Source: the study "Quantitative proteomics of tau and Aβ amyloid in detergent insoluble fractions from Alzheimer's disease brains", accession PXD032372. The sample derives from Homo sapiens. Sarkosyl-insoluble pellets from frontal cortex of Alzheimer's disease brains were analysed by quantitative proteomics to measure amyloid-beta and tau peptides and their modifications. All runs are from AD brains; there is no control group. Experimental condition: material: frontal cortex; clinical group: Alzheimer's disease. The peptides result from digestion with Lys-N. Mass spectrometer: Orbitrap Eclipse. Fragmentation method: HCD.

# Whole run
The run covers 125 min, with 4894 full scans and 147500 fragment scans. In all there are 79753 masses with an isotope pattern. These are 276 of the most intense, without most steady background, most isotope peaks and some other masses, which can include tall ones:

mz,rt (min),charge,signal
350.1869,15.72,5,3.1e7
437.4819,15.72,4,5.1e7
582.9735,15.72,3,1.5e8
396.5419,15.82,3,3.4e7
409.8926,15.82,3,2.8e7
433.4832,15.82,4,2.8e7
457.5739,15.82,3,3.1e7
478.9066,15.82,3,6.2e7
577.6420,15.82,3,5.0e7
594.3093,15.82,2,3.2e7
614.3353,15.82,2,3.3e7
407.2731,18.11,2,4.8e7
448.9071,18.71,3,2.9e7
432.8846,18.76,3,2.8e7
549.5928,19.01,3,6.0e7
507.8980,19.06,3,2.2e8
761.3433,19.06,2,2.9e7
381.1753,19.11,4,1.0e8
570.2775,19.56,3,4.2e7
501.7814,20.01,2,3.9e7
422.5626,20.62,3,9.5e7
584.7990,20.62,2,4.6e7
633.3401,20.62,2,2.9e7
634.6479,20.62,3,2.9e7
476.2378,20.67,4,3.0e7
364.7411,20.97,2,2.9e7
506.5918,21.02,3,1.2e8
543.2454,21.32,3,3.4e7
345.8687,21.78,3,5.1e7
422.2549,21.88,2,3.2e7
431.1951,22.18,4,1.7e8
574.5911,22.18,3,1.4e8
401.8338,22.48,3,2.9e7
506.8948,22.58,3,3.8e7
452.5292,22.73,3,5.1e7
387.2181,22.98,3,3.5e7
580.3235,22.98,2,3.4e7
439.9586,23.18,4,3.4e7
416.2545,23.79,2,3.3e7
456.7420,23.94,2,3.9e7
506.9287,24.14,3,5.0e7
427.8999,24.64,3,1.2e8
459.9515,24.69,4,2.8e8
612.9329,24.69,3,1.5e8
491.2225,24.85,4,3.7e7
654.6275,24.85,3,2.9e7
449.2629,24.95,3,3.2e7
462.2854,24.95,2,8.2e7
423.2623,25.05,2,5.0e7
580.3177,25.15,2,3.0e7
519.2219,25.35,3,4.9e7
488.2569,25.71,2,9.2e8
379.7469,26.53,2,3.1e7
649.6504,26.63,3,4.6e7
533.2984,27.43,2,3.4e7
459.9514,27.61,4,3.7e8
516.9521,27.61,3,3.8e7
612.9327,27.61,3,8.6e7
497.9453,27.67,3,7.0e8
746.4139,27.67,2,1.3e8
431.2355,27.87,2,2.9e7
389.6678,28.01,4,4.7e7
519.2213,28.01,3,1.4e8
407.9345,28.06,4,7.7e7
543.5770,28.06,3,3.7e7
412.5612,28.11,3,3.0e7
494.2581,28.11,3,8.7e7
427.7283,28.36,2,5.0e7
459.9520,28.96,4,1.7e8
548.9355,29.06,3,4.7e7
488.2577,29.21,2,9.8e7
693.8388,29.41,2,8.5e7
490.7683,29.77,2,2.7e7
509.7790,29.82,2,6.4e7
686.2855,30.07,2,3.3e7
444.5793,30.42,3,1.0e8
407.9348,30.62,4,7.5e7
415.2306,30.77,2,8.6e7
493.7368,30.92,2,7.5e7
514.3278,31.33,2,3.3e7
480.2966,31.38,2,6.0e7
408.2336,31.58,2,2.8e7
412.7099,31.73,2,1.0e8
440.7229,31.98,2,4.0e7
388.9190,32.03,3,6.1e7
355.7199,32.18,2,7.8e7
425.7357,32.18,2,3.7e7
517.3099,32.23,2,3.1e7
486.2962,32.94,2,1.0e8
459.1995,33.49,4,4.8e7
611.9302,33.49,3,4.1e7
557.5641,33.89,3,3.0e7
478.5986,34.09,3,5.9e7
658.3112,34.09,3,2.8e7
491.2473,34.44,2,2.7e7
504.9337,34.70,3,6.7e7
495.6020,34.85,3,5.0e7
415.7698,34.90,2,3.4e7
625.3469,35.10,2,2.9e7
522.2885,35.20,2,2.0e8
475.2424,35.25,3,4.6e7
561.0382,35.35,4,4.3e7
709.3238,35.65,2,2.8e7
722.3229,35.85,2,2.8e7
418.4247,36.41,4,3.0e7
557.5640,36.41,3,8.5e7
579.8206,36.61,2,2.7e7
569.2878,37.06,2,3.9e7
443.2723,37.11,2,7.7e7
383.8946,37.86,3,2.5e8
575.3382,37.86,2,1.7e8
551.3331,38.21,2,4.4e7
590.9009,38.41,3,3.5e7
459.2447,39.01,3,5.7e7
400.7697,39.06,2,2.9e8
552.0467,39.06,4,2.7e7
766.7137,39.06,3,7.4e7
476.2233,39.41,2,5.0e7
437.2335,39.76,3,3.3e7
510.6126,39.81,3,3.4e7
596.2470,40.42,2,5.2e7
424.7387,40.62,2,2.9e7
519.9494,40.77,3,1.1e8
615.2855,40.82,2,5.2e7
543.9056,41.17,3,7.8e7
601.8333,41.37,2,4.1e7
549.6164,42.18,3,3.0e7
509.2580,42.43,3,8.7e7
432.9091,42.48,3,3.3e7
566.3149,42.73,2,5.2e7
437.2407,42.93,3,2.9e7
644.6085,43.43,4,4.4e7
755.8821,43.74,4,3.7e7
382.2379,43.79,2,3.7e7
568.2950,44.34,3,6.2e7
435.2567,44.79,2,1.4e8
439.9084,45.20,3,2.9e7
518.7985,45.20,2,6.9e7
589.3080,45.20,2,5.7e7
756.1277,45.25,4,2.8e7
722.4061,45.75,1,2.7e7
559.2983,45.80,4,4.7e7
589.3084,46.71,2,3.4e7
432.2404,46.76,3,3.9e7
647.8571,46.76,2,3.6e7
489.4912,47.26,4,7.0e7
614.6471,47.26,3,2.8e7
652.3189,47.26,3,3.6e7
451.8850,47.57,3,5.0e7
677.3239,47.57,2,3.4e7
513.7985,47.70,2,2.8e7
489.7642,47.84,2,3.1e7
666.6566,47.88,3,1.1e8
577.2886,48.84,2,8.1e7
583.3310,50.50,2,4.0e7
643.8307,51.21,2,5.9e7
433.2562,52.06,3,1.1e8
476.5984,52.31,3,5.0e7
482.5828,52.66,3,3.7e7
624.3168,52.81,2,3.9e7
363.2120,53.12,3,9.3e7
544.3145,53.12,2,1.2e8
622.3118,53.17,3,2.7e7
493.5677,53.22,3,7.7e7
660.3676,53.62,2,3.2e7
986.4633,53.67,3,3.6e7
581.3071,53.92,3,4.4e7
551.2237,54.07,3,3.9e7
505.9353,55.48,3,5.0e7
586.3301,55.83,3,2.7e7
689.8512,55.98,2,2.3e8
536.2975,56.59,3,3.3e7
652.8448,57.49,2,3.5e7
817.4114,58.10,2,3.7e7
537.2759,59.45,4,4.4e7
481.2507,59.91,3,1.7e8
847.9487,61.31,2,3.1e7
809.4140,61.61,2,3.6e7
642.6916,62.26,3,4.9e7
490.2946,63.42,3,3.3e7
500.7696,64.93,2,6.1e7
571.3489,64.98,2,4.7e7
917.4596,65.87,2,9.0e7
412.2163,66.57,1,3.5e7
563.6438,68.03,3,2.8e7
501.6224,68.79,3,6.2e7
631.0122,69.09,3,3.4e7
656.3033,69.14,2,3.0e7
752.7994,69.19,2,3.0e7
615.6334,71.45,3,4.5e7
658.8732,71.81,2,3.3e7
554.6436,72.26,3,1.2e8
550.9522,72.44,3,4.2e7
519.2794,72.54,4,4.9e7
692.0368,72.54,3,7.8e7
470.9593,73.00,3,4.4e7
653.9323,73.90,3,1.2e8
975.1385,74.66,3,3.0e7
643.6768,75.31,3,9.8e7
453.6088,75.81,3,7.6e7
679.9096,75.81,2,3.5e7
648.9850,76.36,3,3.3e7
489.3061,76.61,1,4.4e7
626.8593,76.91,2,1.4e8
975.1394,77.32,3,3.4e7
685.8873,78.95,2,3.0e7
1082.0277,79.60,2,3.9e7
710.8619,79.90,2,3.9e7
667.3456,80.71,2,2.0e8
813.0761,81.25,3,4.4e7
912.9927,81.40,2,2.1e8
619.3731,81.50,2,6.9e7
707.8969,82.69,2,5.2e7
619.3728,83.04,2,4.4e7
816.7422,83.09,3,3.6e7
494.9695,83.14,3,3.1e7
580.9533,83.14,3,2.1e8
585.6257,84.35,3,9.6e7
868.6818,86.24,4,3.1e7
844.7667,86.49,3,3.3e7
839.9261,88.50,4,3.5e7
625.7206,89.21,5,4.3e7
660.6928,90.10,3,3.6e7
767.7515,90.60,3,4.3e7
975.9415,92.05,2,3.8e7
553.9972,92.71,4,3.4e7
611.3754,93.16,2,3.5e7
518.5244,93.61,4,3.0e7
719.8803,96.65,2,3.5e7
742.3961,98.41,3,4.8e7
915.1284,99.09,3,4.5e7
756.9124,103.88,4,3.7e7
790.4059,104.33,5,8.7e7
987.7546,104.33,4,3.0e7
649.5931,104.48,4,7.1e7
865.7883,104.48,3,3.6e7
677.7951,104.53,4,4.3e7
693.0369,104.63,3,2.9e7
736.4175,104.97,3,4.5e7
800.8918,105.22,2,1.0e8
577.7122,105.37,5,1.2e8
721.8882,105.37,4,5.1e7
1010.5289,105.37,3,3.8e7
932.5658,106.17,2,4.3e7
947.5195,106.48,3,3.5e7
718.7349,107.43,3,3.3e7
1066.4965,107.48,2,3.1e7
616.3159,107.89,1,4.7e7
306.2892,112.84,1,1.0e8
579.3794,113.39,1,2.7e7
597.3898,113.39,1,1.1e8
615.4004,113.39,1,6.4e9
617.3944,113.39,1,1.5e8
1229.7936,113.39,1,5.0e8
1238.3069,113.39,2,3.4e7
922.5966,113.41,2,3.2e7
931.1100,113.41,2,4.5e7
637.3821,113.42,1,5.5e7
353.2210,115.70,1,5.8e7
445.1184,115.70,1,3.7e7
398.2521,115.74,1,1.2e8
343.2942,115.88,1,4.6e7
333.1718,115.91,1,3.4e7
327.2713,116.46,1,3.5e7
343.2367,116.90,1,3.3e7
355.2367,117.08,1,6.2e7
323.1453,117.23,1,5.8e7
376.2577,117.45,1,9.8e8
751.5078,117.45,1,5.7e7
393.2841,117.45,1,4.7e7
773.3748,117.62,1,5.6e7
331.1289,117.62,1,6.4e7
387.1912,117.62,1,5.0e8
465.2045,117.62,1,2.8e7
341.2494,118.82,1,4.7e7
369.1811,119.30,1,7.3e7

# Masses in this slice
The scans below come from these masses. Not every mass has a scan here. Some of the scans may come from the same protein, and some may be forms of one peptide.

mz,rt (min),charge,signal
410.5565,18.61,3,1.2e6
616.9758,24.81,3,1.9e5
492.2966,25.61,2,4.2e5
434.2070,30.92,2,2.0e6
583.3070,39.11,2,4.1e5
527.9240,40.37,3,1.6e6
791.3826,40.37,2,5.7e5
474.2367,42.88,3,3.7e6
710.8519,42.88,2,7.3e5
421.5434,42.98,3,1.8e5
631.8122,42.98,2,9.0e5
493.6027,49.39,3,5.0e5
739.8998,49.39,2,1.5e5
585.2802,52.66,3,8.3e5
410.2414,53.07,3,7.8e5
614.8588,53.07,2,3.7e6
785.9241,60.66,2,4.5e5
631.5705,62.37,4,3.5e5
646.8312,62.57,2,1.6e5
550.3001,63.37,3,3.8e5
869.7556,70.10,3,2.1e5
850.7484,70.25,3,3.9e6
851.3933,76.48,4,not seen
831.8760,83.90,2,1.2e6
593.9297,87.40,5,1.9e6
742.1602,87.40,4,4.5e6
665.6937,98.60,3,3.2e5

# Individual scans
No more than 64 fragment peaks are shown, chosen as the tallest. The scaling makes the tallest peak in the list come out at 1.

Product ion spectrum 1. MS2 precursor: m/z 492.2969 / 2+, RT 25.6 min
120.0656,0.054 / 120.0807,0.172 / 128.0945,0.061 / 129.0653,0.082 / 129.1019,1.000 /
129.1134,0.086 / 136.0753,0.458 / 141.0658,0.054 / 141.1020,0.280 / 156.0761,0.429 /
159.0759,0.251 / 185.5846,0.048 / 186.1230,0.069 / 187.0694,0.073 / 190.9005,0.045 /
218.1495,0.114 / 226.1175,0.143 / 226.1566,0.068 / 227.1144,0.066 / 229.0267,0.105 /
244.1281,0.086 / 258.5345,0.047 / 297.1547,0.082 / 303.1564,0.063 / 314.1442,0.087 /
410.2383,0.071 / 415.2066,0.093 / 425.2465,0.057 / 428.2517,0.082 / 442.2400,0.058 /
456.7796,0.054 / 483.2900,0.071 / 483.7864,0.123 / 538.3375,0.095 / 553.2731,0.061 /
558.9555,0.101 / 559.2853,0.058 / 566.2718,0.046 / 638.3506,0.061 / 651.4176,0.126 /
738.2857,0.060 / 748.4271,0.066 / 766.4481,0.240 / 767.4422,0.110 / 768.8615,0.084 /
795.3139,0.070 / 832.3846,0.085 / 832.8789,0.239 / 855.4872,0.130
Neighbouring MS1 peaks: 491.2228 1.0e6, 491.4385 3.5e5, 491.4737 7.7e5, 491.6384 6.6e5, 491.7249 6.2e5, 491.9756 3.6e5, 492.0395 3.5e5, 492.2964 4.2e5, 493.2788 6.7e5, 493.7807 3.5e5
Possible peptides:
#1 KPQALLDKA 0.99
Identified fragments:
218.1495 y2
855.4872 y8
428.2517 y8++
226.1566 b2
425.2465 b4
538.3375 b5
651.4176 b6
766.4481 b7
748.4271 b7-H2O
483.2900 p-H2O++
483.7864 p-NH3++

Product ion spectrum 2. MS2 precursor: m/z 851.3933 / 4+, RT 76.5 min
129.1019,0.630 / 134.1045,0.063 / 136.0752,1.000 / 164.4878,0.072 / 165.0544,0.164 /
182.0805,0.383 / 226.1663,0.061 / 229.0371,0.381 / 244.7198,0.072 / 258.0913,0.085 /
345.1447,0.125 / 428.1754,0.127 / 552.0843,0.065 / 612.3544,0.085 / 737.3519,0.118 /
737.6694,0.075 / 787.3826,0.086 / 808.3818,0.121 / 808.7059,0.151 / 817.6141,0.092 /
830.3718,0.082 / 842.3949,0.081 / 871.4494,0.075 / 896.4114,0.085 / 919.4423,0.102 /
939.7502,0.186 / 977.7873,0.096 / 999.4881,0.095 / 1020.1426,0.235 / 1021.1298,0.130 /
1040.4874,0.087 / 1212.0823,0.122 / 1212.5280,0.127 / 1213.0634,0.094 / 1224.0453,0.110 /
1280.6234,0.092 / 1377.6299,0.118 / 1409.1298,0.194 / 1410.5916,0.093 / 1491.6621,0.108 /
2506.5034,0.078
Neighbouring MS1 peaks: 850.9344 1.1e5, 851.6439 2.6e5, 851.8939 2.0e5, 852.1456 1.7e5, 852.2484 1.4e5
Possible peptides: unknown

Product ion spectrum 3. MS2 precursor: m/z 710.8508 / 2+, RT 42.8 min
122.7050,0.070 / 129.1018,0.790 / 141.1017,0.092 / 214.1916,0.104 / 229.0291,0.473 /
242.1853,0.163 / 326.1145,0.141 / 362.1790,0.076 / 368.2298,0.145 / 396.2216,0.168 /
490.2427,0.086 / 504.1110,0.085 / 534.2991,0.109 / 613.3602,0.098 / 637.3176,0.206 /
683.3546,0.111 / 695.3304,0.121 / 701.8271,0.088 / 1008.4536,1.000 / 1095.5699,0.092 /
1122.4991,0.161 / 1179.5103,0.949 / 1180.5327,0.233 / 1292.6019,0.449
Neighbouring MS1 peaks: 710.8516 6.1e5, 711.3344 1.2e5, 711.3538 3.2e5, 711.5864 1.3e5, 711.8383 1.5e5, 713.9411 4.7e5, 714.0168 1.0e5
Possible peptides:
#1 KLGNPTDRNVC[+57.0215]F 0.99
Identified fragments:
326.1145 y2
695.3304 y5
1008.4536 y8
1122.4991 y9
1179.5103 y10
1292.6019 y11
242.1853 b2
1095.5699 b10
396.2216 b4-NH3
490.2427 b9-NH3++
214.1916 a2

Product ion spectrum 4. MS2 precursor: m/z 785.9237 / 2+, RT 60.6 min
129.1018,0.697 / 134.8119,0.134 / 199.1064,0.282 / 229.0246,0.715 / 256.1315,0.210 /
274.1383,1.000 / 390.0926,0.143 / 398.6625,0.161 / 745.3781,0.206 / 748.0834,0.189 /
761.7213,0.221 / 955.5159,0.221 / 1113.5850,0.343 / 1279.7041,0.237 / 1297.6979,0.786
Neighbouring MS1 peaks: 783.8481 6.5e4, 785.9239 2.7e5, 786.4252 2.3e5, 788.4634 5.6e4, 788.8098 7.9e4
Possible peptides:
#1 KTVQSNSPISALAPTG 0.90
Identified fragments:
274.1383 y3
745.3781 b7
955.5159 b9
1113.5850 b11
1297.6979 b13
1279.7041 b13-H2O
199.1064 internal PT

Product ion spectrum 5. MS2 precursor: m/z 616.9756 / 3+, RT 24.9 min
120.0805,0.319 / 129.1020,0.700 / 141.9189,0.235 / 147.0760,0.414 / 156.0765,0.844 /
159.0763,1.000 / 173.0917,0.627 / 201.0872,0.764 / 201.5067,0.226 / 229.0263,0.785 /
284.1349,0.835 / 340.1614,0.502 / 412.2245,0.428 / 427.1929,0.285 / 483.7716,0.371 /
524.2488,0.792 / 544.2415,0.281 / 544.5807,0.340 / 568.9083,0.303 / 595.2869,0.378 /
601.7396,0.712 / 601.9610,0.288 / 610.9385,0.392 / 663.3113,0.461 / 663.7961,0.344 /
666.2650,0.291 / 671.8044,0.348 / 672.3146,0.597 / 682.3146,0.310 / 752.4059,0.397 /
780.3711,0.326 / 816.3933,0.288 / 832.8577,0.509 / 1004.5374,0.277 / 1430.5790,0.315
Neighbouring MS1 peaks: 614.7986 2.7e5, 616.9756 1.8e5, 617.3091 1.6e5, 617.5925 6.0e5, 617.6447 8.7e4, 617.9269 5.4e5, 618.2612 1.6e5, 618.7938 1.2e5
Possible peptides:
#1 KPRPSADLTNSSAPSPSH 0.90
Identified fragments:
156.0765 y1
340.1614 y3
427.1929 y4
524.2488 y5
595.2869 y6
682.3146 y7
752.4059 b7
483.7716 b9++

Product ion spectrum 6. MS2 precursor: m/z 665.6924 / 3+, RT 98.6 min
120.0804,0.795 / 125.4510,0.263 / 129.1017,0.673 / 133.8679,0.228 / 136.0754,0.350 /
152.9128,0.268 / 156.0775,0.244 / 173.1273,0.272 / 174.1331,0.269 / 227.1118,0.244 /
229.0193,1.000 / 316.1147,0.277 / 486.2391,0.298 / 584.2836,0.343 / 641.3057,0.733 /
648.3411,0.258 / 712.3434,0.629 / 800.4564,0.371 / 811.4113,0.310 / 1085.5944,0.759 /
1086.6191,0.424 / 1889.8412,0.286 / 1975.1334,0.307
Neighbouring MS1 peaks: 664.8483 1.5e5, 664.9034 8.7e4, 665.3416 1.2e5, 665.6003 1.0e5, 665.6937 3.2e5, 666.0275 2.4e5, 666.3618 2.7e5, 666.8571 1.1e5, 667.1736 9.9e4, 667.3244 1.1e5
Possible peptides:
#1 KIPNIYAIGDVVAGPM[+15.9949]LAH 0.90
Identified fragments:
156.0775 y1
227.1118 y2
584.2836 y5
641.3057 y6
712.3434 y7
811.4113 y8
800.4564 b7
1085.5944 b10
648.3411 y7-CH4SO
136.0754 immonium Y

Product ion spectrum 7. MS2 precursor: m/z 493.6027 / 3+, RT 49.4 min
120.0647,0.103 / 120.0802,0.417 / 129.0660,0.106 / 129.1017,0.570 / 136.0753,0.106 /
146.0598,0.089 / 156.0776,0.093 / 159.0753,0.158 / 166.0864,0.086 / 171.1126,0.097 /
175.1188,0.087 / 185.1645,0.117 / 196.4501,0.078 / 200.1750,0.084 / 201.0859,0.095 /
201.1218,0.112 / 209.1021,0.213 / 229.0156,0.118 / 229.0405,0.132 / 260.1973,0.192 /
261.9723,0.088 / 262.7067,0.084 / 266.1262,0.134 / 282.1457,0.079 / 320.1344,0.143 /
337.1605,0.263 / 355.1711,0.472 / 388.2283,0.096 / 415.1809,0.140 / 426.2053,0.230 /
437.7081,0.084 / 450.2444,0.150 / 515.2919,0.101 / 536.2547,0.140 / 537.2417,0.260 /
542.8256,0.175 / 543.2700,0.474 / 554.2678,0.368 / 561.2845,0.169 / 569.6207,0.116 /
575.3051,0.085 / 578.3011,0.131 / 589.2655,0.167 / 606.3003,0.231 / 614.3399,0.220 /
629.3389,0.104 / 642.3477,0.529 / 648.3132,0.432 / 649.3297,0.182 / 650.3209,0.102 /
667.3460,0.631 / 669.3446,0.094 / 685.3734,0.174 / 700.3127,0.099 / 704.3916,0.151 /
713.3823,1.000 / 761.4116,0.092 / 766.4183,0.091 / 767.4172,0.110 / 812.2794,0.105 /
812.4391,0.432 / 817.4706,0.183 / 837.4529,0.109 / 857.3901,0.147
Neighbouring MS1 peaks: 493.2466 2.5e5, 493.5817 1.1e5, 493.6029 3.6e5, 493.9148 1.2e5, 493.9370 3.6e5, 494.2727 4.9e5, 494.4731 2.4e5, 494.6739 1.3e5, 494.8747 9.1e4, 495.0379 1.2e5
Possible peptides:
#1 KVDEAVAVLQAHQA 0.99
Identified fragments:
355.1711 y3
426.2053 y4
554.2678 y5
667.3460 y6
766.4183 y7
837.4529 y8
543.2700 b5
642.3477 b6
713.3823 b7
812.4391 b8
201.0859 y2-NH3
337.1605 y3-H2O
537.2417 y5-NH3
650.3209 y6-NH3
200.1750 a2
415.1809 internal VDEA
450.2444 internal LQAH

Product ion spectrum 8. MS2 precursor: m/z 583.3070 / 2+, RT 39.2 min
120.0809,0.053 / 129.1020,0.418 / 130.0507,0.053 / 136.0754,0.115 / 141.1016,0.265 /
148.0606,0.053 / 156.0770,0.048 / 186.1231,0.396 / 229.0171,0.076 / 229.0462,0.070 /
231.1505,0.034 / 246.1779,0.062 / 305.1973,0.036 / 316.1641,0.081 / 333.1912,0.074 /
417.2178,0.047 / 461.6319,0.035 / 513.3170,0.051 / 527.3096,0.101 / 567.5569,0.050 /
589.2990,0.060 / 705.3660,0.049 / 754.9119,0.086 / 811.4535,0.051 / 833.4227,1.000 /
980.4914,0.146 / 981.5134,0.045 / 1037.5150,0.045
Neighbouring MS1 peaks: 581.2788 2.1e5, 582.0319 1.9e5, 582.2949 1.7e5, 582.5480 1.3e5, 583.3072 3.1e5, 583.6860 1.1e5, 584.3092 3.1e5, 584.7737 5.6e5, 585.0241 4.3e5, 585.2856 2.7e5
Possible peptides:
#1 GKFPFAANSRA 0.80
#2 anything else 0.20
Identified fragments:
589.2990 y6
980.4914 y9
186.1231 b2
333.1912 b3
833.4227 b8
417.2178 b8++
316.1641 b3-NH3
305.1973 a3
120.0809 immonium F

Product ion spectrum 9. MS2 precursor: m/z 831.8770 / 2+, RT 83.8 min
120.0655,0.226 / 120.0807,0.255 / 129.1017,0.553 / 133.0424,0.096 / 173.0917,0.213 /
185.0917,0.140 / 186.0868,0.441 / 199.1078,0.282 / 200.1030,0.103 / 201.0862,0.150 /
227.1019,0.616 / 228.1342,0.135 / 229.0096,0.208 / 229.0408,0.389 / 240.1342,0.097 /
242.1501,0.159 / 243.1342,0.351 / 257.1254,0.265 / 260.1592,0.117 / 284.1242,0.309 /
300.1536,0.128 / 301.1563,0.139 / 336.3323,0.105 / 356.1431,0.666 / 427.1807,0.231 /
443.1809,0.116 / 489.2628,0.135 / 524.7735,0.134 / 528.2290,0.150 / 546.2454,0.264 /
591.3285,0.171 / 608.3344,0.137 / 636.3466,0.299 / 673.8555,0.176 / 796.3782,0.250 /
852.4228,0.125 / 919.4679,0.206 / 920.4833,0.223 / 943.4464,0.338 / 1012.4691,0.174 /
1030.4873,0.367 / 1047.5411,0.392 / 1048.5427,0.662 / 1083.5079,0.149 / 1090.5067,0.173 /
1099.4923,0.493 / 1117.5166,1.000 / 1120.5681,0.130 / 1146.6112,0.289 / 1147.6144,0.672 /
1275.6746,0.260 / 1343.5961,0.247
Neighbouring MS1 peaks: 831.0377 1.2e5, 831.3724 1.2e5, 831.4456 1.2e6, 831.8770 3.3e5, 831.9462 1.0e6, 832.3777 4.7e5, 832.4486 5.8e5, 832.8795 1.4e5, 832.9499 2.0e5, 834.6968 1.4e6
Possible peptides:
#1 KGFGFVC[+57.0215]FSSPEEAT 0.99
Identified fragments:
120.0655 y1
546.2454 y5
636.3466 b6
796.3782 b7
943.4464 b8
1030.4873 b9
1117.5166 b10
1343.5961 b12
173.0917 y2-H2O
528.2290 y5-H2O
1012.4691 b9-H2O
1099.4923 b10-H2O
356.1431 internal PEE
427.1807 internal PEEA
120.0807 immonium F
133.0424 immonium C(cam)

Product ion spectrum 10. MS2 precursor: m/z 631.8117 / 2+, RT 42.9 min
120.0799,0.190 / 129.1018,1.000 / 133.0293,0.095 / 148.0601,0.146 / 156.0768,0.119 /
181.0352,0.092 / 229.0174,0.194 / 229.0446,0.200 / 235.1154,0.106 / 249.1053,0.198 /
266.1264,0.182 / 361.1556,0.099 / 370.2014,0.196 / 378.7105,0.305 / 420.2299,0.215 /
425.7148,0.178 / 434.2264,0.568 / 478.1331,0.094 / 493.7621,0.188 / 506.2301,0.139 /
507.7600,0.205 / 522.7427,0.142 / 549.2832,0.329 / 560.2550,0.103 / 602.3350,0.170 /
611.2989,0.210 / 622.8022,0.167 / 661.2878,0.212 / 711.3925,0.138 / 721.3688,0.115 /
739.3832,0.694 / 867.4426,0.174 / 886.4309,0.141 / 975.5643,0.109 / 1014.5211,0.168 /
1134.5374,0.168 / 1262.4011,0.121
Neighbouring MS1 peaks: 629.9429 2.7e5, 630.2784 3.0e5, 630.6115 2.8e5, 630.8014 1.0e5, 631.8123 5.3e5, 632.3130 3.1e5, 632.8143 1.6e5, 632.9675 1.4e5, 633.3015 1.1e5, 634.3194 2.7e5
Possible peptides:
#1 KSC[+57.0215]LLHQFTE 0.99
Identified fragments:
148.0601 y1
249.1053 y2
661.2878 y5
1134.5374 y9
602.3350 b5
739.3832 b6
370.2014 b6++
867.4426 b7
434.2264 b7++
1014.5211 b8
507.7600 b8++
506.2301 y4-H2O
721.3688 b6-H2O
425.7148 b7-NH3++
549.2832 b9-H2O++
711.3925 a6
622.8022 p-H2O++
120.0799 immonium F

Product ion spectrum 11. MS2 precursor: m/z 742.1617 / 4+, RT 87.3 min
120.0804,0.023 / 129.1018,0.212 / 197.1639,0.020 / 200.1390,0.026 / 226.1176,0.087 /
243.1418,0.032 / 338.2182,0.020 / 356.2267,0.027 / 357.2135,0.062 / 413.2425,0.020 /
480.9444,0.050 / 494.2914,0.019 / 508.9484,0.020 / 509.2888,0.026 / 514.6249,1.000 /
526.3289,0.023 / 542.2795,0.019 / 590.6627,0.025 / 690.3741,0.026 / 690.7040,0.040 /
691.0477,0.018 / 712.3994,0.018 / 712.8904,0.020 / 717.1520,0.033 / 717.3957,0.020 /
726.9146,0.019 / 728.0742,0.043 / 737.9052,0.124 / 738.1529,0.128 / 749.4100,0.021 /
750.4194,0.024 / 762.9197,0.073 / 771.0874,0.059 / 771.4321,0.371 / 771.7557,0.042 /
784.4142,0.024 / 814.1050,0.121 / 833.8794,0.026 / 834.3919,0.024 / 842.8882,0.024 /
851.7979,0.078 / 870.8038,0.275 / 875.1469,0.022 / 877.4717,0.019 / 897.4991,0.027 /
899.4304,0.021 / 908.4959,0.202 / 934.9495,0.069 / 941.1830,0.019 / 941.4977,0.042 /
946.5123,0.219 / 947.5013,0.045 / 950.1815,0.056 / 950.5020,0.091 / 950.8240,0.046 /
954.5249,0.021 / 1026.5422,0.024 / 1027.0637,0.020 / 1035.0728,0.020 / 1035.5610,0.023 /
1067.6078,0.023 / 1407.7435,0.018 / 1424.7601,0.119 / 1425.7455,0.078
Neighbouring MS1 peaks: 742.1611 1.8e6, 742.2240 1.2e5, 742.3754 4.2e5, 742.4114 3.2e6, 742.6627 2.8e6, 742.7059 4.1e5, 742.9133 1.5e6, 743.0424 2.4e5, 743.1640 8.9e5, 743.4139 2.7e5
Possible peptides:
#1 KNLGLEELGIELDPRGRIPVNTRFQT 0.90
Identified fragments:
771.4321 y13++
514.6249 y13+++
590.6627 y15+++
1035.0728 y18++
690.3741 y18+++
728.0742 y19+++
771.0874 y20+++
814.1050 y21+++
851.7979 y22+++
870.8038 y23+++
908.4959 y24+++
946.5123 y25+++
243.1418 b2
356.2267 b3
413.2425 b4
526.3289 b5
784.4142 b7
897.4991 b8
954.5249 b9
1067.6078 b10
1424.7601 b13
712.8904 b13++
762.9197 y13-NH3++
941.4977 y16-NH3++
1026.5422 y18-NH3++
226.1176 b2-NH3
338.2182 b3-H2O
1407.7435 b13-NH3
737.9052 p-NH3++++
120.0804 immonium F
690.7040 y18+++ M+1
738.1529 p-NH3++++ M+1

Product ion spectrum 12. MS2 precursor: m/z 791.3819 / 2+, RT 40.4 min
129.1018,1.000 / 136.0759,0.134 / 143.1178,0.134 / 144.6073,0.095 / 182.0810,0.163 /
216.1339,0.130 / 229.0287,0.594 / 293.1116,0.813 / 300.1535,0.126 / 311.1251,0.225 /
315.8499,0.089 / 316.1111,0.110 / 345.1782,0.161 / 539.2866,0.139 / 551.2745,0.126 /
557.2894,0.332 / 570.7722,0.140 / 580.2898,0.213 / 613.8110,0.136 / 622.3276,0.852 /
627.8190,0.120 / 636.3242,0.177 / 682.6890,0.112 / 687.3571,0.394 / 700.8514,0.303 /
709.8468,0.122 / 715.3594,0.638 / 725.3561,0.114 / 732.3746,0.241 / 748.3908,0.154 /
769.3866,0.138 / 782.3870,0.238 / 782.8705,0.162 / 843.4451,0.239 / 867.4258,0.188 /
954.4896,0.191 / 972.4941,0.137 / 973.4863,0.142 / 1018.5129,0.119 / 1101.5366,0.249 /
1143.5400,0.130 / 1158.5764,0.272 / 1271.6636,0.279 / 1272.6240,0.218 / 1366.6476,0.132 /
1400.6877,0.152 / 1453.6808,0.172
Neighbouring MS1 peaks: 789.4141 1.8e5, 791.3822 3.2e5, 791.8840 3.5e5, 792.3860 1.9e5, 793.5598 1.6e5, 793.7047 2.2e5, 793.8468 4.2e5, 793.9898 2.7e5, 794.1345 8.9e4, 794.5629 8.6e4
Possible peptides:
#1 KSEEQLKEEGIEY 0.99
Identified fragments:
182.0810 y1
311.1251 y2
867.4258 y7
1366.6476 y11
1453.6808 y12
216.1339 b2
345.1782 b3
715.3594 b6
843.4451 b7
972.4941 b8
1101.5366 b9
551.2745 b9++
1158.5764 b10
1271.6636 b11
636.3242 b11++
1400.6877 b12
700.8514 b12++
293.1116 y2-H2O
954.4896 b8-H2O
570.7722 b10-H2O++
627.8190 b11-NH3++
782.3870 p-H2O++
782.8705 p-NH3++
300.1535 internal EGI
316.1111 internal EEG
136.0759 immonium Y

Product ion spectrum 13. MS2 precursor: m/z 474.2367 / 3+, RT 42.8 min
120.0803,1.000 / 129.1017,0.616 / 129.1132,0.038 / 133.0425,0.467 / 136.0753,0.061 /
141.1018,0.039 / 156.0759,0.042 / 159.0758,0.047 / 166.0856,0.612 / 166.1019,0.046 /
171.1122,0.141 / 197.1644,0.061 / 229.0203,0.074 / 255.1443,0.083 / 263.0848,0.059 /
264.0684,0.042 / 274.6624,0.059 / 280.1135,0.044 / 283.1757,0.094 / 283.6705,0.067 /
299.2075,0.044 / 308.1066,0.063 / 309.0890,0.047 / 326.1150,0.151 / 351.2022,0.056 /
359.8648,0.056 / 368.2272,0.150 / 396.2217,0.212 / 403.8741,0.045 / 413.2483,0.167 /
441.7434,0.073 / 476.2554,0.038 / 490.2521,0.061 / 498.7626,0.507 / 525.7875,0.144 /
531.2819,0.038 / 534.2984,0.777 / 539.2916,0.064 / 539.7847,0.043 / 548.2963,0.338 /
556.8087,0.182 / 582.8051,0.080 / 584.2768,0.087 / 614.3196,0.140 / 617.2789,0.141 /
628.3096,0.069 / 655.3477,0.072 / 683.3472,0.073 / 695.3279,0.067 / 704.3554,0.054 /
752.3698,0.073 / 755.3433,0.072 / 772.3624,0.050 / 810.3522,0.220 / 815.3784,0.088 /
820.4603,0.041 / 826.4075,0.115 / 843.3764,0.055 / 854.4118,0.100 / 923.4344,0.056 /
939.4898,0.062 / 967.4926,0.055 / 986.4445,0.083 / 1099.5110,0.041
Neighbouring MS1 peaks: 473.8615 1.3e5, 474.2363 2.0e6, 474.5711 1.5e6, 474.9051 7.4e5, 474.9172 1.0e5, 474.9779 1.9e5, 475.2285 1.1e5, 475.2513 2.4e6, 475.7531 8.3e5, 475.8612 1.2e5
Possible peptides:
#1 KLGNPTDRNVC[+57.0215]F 0.99
Identified fragments:
166.0856 y1
326.1150 y2
695.3279 y5
810.3522 y6
299.2075 b3
413.2483 b4
441.7434 b8++
498.7626 b9++
548.2963 b10++
628.3096 b11++
308.1066 y2-H2O
141.1018 b3-H2O++
396.2217 b4-NH3
490.2521 b9-NH3++
539.2916 b10-H2O++
539.7847 b10-NH3++
171.1122 internal LG
584.2768 internal PTDRN
683.3472 internal PTDRNV
120.0803 immonium F
129.1132 immonium R
133.0425 immonium C(cam)

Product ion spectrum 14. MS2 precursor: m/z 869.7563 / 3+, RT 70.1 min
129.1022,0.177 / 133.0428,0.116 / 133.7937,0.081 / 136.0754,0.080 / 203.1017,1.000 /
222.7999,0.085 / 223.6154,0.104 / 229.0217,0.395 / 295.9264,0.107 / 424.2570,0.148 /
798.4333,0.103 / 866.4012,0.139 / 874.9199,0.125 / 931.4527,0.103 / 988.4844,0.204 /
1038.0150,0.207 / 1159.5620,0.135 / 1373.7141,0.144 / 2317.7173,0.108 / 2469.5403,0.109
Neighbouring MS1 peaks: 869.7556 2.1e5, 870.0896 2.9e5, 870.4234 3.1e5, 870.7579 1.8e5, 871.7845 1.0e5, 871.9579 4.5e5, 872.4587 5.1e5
Possible peptides:
#1 KTVC[+57.0215]IEK[+57.0215]NETLGGTC[+57.0215]LNVGC[+57.0215]IPS 0.10
#2 KTVC[+57.0215]IE[+57.0215]KNETLGGTC[+57.0215]LNVGC[+57.0215]IPS 0.10
#3 KTVC[+57.0215]IEKNE[+57.0215]TLGGTC[+57.0215]LNVGC[+57.0215]IPS 0.10
#4 anything else 0.70
The fragments leave the site open.
Identified fragments for the first candidate:
203.1017 y2
1159.5620 b9
1373.7141 b11
874.9199 b15++
931.4527 b16++
988.4844 b17++
1038.0150 b18++
866.4012 b15-NH3++
133.0428 immonium C(cam)

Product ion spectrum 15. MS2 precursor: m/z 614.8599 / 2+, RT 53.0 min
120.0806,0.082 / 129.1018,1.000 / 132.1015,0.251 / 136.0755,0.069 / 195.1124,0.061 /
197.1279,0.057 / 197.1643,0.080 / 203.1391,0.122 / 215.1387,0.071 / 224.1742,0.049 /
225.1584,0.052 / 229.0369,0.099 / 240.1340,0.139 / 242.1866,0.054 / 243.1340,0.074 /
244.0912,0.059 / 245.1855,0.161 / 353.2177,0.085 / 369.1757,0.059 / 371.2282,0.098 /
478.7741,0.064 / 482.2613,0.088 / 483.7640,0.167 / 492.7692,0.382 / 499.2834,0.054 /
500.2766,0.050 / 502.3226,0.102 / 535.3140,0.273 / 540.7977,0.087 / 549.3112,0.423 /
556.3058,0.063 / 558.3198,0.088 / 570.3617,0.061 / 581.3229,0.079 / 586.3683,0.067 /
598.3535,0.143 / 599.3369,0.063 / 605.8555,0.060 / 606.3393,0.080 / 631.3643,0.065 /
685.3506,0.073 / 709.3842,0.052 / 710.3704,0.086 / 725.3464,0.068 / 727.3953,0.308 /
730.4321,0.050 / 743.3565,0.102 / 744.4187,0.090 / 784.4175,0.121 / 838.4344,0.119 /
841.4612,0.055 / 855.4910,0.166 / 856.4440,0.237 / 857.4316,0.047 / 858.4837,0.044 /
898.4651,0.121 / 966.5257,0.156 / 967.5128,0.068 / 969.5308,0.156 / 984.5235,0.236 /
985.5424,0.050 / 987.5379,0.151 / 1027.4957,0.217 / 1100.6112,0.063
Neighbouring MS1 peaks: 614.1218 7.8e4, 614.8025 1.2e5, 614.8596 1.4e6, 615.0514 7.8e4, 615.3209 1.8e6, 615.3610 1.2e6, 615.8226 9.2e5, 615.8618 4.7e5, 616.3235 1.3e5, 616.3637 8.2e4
Possible peptides:
#1 KLEQVEKELL 0.90
Identified fragments:
132.1015 y1
245.1855 y2
502.3226 y4
631.3643 y5
730.4321 y6
858.4837 y7
987.5379 y8
1100.6112 y9
242.1866 b2
371.2282 b3
499.2834 b4
598.3535 b5
727.3953 b6
855.4910 b7
984.5235 b8
492.7692 b8++
549.3112 b9++
841.4612 y7-NH3
969.5308 y8-H2O
224.1742 b2-H2O
225.1584 b2-NH3
353.2177 b3-H2O
482.2613 b4-NH3
581.3229 b5-NH3
709.3842 b6-H2O
710.3704 b6-NH3
966.5257 b8-H2O
967.5128 b8-NH3
483.7640 b8-H2O++
540.7977 b9-NH3++
570.3617 a5
605.8555 p-H2O++
606.3393 p-NH3++
215.1387 internal LE-CO
243.1340 internal LE

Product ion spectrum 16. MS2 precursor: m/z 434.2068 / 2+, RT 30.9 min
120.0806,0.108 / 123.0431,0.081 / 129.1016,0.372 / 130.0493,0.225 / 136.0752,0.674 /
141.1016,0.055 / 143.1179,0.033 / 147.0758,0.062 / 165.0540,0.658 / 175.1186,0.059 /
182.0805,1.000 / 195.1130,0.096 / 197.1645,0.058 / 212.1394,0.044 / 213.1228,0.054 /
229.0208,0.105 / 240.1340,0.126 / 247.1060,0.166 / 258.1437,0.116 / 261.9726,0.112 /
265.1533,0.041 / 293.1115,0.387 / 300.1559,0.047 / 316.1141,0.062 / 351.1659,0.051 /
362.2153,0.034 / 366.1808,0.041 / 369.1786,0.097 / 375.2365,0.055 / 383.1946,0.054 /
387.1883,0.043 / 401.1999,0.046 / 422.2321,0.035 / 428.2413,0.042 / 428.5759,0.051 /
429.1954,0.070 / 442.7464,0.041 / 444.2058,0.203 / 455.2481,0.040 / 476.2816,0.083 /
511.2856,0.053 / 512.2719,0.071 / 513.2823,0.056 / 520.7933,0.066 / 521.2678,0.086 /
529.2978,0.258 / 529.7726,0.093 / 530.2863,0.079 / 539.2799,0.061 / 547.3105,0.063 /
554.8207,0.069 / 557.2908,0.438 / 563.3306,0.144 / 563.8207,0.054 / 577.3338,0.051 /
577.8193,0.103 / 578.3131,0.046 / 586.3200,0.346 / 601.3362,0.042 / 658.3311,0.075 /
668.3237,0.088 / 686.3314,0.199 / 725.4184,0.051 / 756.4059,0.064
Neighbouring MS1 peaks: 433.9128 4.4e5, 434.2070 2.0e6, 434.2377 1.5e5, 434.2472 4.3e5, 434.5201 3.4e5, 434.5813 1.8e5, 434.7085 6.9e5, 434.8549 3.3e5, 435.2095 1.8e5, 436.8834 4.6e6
Relative to scan 12, this peptide measures about 714.35 Da lighter. Recurring here: that scan's y1. Shifted by that mass: that scan's b8 to 258.1437 (b2 here), b9 to 387.1883 (b3 here), b12 to 686.3314 (b6 here).
Possible peptides:
#1 KEEGIEY 0.98
Identified fragments:
182.0805 y1
258.1437 b2
387.1883 b3
444.2058 b4
557.2908 b5
686.3314 b6
293.1115 y2-H2O
240.1340 b2-H2O
369.1786 b3-H2O
539.2799 b5-H2O
668.3237 b6-H2O
529.2978 a5
300.1559 internal EGI
316.1141 internal EEG
429.1954 internal EEGI
136.0752 immonium Y

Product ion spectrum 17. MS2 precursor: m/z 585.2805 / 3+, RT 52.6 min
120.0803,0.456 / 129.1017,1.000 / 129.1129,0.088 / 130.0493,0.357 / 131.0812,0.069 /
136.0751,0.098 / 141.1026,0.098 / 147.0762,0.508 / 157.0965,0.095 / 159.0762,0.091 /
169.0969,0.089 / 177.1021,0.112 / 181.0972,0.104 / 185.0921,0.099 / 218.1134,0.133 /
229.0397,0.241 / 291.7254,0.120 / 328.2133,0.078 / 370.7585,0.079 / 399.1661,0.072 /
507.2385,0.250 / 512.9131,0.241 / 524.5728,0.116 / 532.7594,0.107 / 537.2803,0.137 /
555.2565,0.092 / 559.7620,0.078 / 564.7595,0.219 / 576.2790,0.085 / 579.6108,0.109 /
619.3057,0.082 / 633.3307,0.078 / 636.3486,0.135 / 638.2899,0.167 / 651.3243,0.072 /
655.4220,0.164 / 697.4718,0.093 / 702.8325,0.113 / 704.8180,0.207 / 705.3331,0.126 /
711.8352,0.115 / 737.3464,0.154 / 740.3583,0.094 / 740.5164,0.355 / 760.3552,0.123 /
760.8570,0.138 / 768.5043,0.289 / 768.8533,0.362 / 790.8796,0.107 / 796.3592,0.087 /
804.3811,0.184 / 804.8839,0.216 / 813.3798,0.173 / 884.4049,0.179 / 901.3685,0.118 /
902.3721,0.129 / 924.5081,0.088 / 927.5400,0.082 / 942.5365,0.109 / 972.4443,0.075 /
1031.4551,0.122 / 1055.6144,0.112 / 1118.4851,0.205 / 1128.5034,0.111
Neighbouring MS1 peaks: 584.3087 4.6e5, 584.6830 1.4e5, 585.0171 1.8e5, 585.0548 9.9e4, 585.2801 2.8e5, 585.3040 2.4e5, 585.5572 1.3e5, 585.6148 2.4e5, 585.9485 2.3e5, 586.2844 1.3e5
Possible peptides:
#1 KGFGFVSFERHEDAQ 0.90
Identified fragments:
147.0762 y1
218.1134 y2
1031.4551 y8
1118.4851 y9
813.3798 y14++
537.2803 b5
636.3486 b6
804.3811 b14++
130.0493 y1-NH3
169.0969 b2-NH3
702.8325 b12-NH3++
760.3552 b13-NH3++
579.6108 p-NH3+++
120.0803 immonium F
129.1129 immonium R
760.8570 b13-NH3++ M+1
804.8839 b14++ M+1

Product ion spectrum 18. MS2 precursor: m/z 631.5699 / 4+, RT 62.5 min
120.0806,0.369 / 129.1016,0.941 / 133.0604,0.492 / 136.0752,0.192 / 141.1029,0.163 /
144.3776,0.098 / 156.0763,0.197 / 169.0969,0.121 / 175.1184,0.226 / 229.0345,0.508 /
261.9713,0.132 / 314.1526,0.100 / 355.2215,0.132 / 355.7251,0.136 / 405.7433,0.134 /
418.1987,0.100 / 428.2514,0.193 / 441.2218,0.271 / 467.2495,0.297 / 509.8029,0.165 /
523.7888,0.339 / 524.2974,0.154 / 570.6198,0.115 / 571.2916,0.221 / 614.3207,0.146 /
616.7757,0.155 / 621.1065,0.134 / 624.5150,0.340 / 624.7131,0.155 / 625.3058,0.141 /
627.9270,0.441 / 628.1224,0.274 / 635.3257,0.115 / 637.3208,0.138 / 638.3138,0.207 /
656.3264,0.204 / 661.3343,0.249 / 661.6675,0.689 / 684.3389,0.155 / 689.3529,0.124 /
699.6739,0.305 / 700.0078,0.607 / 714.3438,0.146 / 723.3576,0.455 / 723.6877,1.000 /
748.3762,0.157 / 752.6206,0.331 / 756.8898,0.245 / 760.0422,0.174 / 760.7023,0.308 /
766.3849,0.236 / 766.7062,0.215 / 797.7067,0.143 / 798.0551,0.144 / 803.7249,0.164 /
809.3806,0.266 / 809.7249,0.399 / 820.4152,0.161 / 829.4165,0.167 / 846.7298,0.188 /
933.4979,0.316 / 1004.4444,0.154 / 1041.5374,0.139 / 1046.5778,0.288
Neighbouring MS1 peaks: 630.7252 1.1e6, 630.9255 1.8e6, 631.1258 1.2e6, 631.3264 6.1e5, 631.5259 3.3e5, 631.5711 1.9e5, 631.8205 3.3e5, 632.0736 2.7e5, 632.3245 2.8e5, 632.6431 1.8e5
Possible peptides:
#1 KLRC[+57.0215]VFELPAENDKPHDVEIN 0.60
#2 anything else 0.40
Identified fragments:
133.0604 y1
933.4979 b7
467.2495 b7++
1046.5778 b8
523.7888 b8++
760.0422 b19+++
120.0806 immonium F

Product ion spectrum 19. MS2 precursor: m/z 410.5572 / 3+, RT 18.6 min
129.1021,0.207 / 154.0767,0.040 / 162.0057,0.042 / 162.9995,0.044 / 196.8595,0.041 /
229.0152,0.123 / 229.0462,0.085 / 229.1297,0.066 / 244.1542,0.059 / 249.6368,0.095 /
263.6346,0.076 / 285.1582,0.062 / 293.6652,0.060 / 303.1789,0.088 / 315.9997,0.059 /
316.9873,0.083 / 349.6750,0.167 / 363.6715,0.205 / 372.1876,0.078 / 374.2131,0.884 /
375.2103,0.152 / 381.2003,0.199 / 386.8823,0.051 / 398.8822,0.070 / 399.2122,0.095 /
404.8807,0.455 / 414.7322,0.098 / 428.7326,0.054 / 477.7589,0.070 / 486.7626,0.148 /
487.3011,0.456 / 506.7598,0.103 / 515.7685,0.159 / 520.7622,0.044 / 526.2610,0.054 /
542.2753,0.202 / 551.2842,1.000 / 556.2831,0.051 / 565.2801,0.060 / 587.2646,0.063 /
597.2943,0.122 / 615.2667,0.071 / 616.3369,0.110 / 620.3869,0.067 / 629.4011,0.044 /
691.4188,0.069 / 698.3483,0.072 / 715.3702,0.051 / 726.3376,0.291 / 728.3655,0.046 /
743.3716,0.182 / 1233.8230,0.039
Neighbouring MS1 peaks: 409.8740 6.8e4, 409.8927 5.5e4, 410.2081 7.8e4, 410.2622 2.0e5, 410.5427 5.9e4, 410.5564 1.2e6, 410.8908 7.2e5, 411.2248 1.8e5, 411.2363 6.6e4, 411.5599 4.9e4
Possible peptides:
#1 KEREAELGARA 0.99
Identified fragments:
374.2131 y4
487.3011 y5
244.1542 y5++
616.3369 y6
486.7626 y9++
551.2842 y10++
743.3716 b6
372.1876 b6++
428.7326 b7++
229.1297 y2-NH3
477.7589 y9-H2O++
542.2753 y10-H2O++
526.2610 b4-NH3
263.6346 b4-NH3++
597.2943 b5-NH3
726.3376 b6-NH3
363.6715 b6-NH3++
715.3702 a6
404.8807 p-NH3+++

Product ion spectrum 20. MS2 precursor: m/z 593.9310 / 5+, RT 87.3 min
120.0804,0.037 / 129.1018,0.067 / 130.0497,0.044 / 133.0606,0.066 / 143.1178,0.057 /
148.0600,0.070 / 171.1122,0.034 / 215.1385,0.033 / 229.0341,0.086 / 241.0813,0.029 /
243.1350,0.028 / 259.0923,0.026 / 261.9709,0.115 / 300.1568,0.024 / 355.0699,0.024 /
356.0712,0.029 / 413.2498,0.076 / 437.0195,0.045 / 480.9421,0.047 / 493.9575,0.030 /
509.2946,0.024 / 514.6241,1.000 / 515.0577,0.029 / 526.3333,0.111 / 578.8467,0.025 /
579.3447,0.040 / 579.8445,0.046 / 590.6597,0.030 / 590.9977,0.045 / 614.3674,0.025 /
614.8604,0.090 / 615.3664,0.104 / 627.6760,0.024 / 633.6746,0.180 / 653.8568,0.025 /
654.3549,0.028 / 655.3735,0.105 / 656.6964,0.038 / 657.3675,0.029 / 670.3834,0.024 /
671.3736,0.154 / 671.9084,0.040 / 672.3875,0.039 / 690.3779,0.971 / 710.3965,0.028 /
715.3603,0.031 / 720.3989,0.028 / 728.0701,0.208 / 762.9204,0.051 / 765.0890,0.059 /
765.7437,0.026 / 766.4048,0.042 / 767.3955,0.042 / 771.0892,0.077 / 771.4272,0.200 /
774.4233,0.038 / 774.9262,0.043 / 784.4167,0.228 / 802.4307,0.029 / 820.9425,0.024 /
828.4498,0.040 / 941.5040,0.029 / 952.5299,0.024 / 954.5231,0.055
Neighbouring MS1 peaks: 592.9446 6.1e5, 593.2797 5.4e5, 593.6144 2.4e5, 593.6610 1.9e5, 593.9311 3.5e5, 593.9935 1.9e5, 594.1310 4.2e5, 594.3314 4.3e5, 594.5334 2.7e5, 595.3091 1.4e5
The same neutral mass as scan 11, at another charge and at about the same time. Shared peaks include that scan's b7, b9, y13++, y13+++, y15+++, y18+++, y19+++ and y20+++.
Possible peptides:
#1 KNLGLEELGIELDPRGRIPVNTRFQT 0.90
Identified fragments:
771.4272 y13++
514.6241 y13+++
590.6597 y15+++
633.6746 y16+++
671.3736 y17+++
690.3779 y18+++
728.0701 y19+++
771.0892 y20+++
413.2498 b4
526.3333 b5
655.3735 b6
784.4167 b7
954.5231 b9
762.9204 y13-NH3++
941.5040 y16-NH3++
766.4048 b7-H2O
767.3955 b7-NH3
143.1178 internal LG-CO
171.1122 internal LG
215.1385 internal LE-CO
241.0813 internal EE-H2O
243.1350 internal LE
259.0923 internal EE
300.1568 internal GLE
120.0804 immonium F
590.9977 y15+++ M+1

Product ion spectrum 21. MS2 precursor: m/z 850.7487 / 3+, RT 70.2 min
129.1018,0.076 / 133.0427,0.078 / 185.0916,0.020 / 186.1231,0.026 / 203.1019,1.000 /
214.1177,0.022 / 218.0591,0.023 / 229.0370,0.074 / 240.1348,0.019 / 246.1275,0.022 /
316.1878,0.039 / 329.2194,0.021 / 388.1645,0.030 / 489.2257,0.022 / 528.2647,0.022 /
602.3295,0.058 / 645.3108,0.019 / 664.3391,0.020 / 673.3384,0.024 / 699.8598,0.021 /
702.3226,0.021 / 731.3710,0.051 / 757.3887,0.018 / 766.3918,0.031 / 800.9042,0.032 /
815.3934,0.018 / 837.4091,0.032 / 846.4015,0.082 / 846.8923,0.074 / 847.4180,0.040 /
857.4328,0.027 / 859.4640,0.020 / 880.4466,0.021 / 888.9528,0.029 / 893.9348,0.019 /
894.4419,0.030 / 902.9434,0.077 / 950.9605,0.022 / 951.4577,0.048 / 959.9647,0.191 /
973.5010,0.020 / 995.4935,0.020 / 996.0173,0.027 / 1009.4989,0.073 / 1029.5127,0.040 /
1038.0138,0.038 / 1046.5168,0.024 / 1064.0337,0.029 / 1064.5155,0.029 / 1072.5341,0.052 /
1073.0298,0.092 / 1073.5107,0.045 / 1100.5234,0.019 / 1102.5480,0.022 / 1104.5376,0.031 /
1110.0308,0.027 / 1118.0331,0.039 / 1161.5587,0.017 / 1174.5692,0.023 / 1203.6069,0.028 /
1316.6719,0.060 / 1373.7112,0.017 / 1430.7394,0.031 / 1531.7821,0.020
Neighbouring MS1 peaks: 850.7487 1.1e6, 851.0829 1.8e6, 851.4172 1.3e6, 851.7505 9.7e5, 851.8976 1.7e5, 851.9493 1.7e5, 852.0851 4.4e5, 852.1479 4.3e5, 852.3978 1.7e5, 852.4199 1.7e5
Possible peptides:
#1 KTVC[+57.0215]IEKNETLGGTC[+57.0215]LNVGC[+57.0215]IPS 0.99
Identified fragments:
203.1019 y2
316.1878 y3
329.2194 b3
602.3295 b5
731.3710 b6
859.4640 b7
973.5010 b8
1102.5480 b9
1203.6069 b10
1316.6719 b11
1373.7112 b12
1430.7394 b13
1531.7821 b14
766.3918 b14++
846.4015 b15++
902.9434 b16++
959.9647 b17++
1009.4989 b18++
1038.0138 b19++
1118.0331 b20++
1174.5692 b21++
185.0916 y2-H2O
757.3887 b14-H2O++
837.4091 b15-H2O++
893.9348 b16-H2O++
894.4419 b16-NH3++
950.9605 b17-H2O++
951.4577 b17-NH3++
1029.5127 b19-NH3++
186.1231 internal NV-CO
214.1177 internal NV
218.0591 internal GC[+57.0215]
388.1645 internal C[+57.0215]LN
133.0427 immonium C(cam)

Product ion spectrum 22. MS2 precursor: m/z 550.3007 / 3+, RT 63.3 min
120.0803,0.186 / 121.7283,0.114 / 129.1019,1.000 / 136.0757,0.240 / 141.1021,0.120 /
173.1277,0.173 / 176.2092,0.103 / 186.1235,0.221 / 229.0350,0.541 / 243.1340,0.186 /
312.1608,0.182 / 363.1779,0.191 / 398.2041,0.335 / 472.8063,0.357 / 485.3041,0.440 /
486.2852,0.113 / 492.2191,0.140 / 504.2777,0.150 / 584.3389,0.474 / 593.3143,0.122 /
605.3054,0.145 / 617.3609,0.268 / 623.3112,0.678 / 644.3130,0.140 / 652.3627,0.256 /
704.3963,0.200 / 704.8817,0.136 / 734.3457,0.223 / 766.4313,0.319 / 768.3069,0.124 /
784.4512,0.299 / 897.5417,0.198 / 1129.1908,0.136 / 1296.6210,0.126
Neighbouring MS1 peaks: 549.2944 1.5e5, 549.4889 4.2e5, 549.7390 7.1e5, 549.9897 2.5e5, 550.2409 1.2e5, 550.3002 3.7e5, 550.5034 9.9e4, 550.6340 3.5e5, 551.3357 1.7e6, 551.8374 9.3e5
Possible peptides:
#1 KVEQVLSLEPQHEL 0.90
Identified fragments:
398.2041 y3
623.3112 y5
312.1608 y5++
584.3389 b5
784.4512 b7
897.5417 b8
243.1340 y2-H2O
605.3054 y5-H2O
734.3457 y6-H2O
766.4313 b7-H2O
363.1779 internal PQH
492.2191 internal EPQH

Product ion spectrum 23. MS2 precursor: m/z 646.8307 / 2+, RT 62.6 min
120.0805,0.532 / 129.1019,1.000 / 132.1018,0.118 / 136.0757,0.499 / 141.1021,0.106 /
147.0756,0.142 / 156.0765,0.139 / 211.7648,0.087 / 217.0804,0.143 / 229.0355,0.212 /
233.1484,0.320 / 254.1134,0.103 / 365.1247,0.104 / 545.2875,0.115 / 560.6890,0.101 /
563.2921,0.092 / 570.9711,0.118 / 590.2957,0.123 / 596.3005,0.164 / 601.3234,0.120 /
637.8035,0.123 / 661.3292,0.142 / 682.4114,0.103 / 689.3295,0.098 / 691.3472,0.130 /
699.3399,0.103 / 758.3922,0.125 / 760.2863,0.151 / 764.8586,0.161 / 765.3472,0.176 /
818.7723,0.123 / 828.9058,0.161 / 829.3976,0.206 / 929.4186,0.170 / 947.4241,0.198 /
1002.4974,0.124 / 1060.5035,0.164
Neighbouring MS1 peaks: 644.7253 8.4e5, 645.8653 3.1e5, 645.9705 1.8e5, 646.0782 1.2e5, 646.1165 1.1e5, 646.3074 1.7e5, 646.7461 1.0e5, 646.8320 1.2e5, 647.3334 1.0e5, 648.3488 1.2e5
Possible peptides:
#1 KSSELEGDTITL 0.90
Identified fragments:
132.1018 y1
233.1484 y2
545.2875 b5
947.4241 b9
1060.5035 b10
601.3234 y6-H2O
929.4186 b9-H2O

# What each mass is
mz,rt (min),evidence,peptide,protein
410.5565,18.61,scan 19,KEREAELGARA,PABPC1 (or a close relative)
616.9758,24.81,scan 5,KPRPSADLTNSSAPSPSH,MARK2
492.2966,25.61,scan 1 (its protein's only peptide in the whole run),KPQALLDKA,FERMT2 (rests on one peptide)
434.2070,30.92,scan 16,KEEGIEY,DLD
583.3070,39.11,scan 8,GKFPFAANSRA (uncertain),-
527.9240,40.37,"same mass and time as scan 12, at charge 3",KSEEQLKEEGIEY,DLD
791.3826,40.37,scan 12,KSEEQLKEEGIEY,DLD
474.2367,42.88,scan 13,KLGNPTDRNVC[+57.0215]F,VAPB
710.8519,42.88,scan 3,KLGNPTDRNVC[+57.0215]F,VAPB
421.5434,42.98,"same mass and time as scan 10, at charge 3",KSC[+57.0215]LLHQFTE,RAB14
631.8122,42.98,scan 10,KSC[+57.0215]LLHQFTE,RAB14
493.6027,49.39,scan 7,KVDEAVAVLQAHQA,PABPC1 (or a close relative)
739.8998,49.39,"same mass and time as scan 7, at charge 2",KVDEAVAVLQAHQA,PABPC1 (or a close relative)
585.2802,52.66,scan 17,KGFGFVSFERHEDAQ,PABPC1 (or a close relative)
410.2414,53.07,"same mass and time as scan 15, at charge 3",KLEQVEKELL,ATP5PO
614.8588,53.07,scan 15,KLEQVEKELL,ATP5PO
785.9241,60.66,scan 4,KTVQSNSPISALAPTG,VAPB
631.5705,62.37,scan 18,KLRC[+57.0215]VFELPAENDKPHDVEIN (uncertain),"VAPB, if the peptide is right"
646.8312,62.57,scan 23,KSSELEGDTITL,MARK2
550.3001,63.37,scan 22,KVEQVLSLEPQHEL,VAPB
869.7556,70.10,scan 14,KTVC[+57.0215]IEK[+57.0215]NETLGGTC[+57.0215]LNVGC[+57.0215]IPS (only a guess),"DLD, if the peptide is right"
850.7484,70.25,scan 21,KTVC[+57.0215]IEKNETLGGTC[+57.0215]LNVGC[+57.0215]IPS,DLD
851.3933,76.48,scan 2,unknown,-
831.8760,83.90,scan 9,KGFGFVC[+57.0215]FSSPEEAT,PABPC1 (or a close relative)
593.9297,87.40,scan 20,KNLGLEELGIELDPRGRIPVNTRFQT,DLD
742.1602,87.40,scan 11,KNLGLEELGIELDPRGRIPVNTRFQT,DLD
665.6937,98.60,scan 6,KIPNIYAIGDVVAGPM[+15.9949]LAH,DLD

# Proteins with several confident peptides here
- Scans 3, 4, 13 and 22: 3 peptides of Vesicle-associated membrane protein-associated protein B/C (VAPB, O95292). These scans cover residues 3-16, 31-42 and 200-215 of its 243 residues. Scan 18 may belong here too.
- Scans 5 and 23: 2 peptides of Serine/threonine-protein kinase MARK2 (MARK2, Q7KZI7). These scans cover residues 364-393 of its 788 residues.
- Scans 6, 11, 12, 16, 20 and 21: 5 peptides of Dihydrolipoyl dehydrogenase, mitochondrial (DLD, P09622). These scans cover residues 66-88, 320-364 and 404-416 of its 509 residues. Scan 14 may belong here too.
- Scans 7, 9, 17 and 19: 4 peptides of Polyadenylate-binding protein 1 (PABPC1, P11940). These scans cover residues 177-187, 231-245, 333-347 and 606-619 of its 636 residues. Each could also come from a close relative.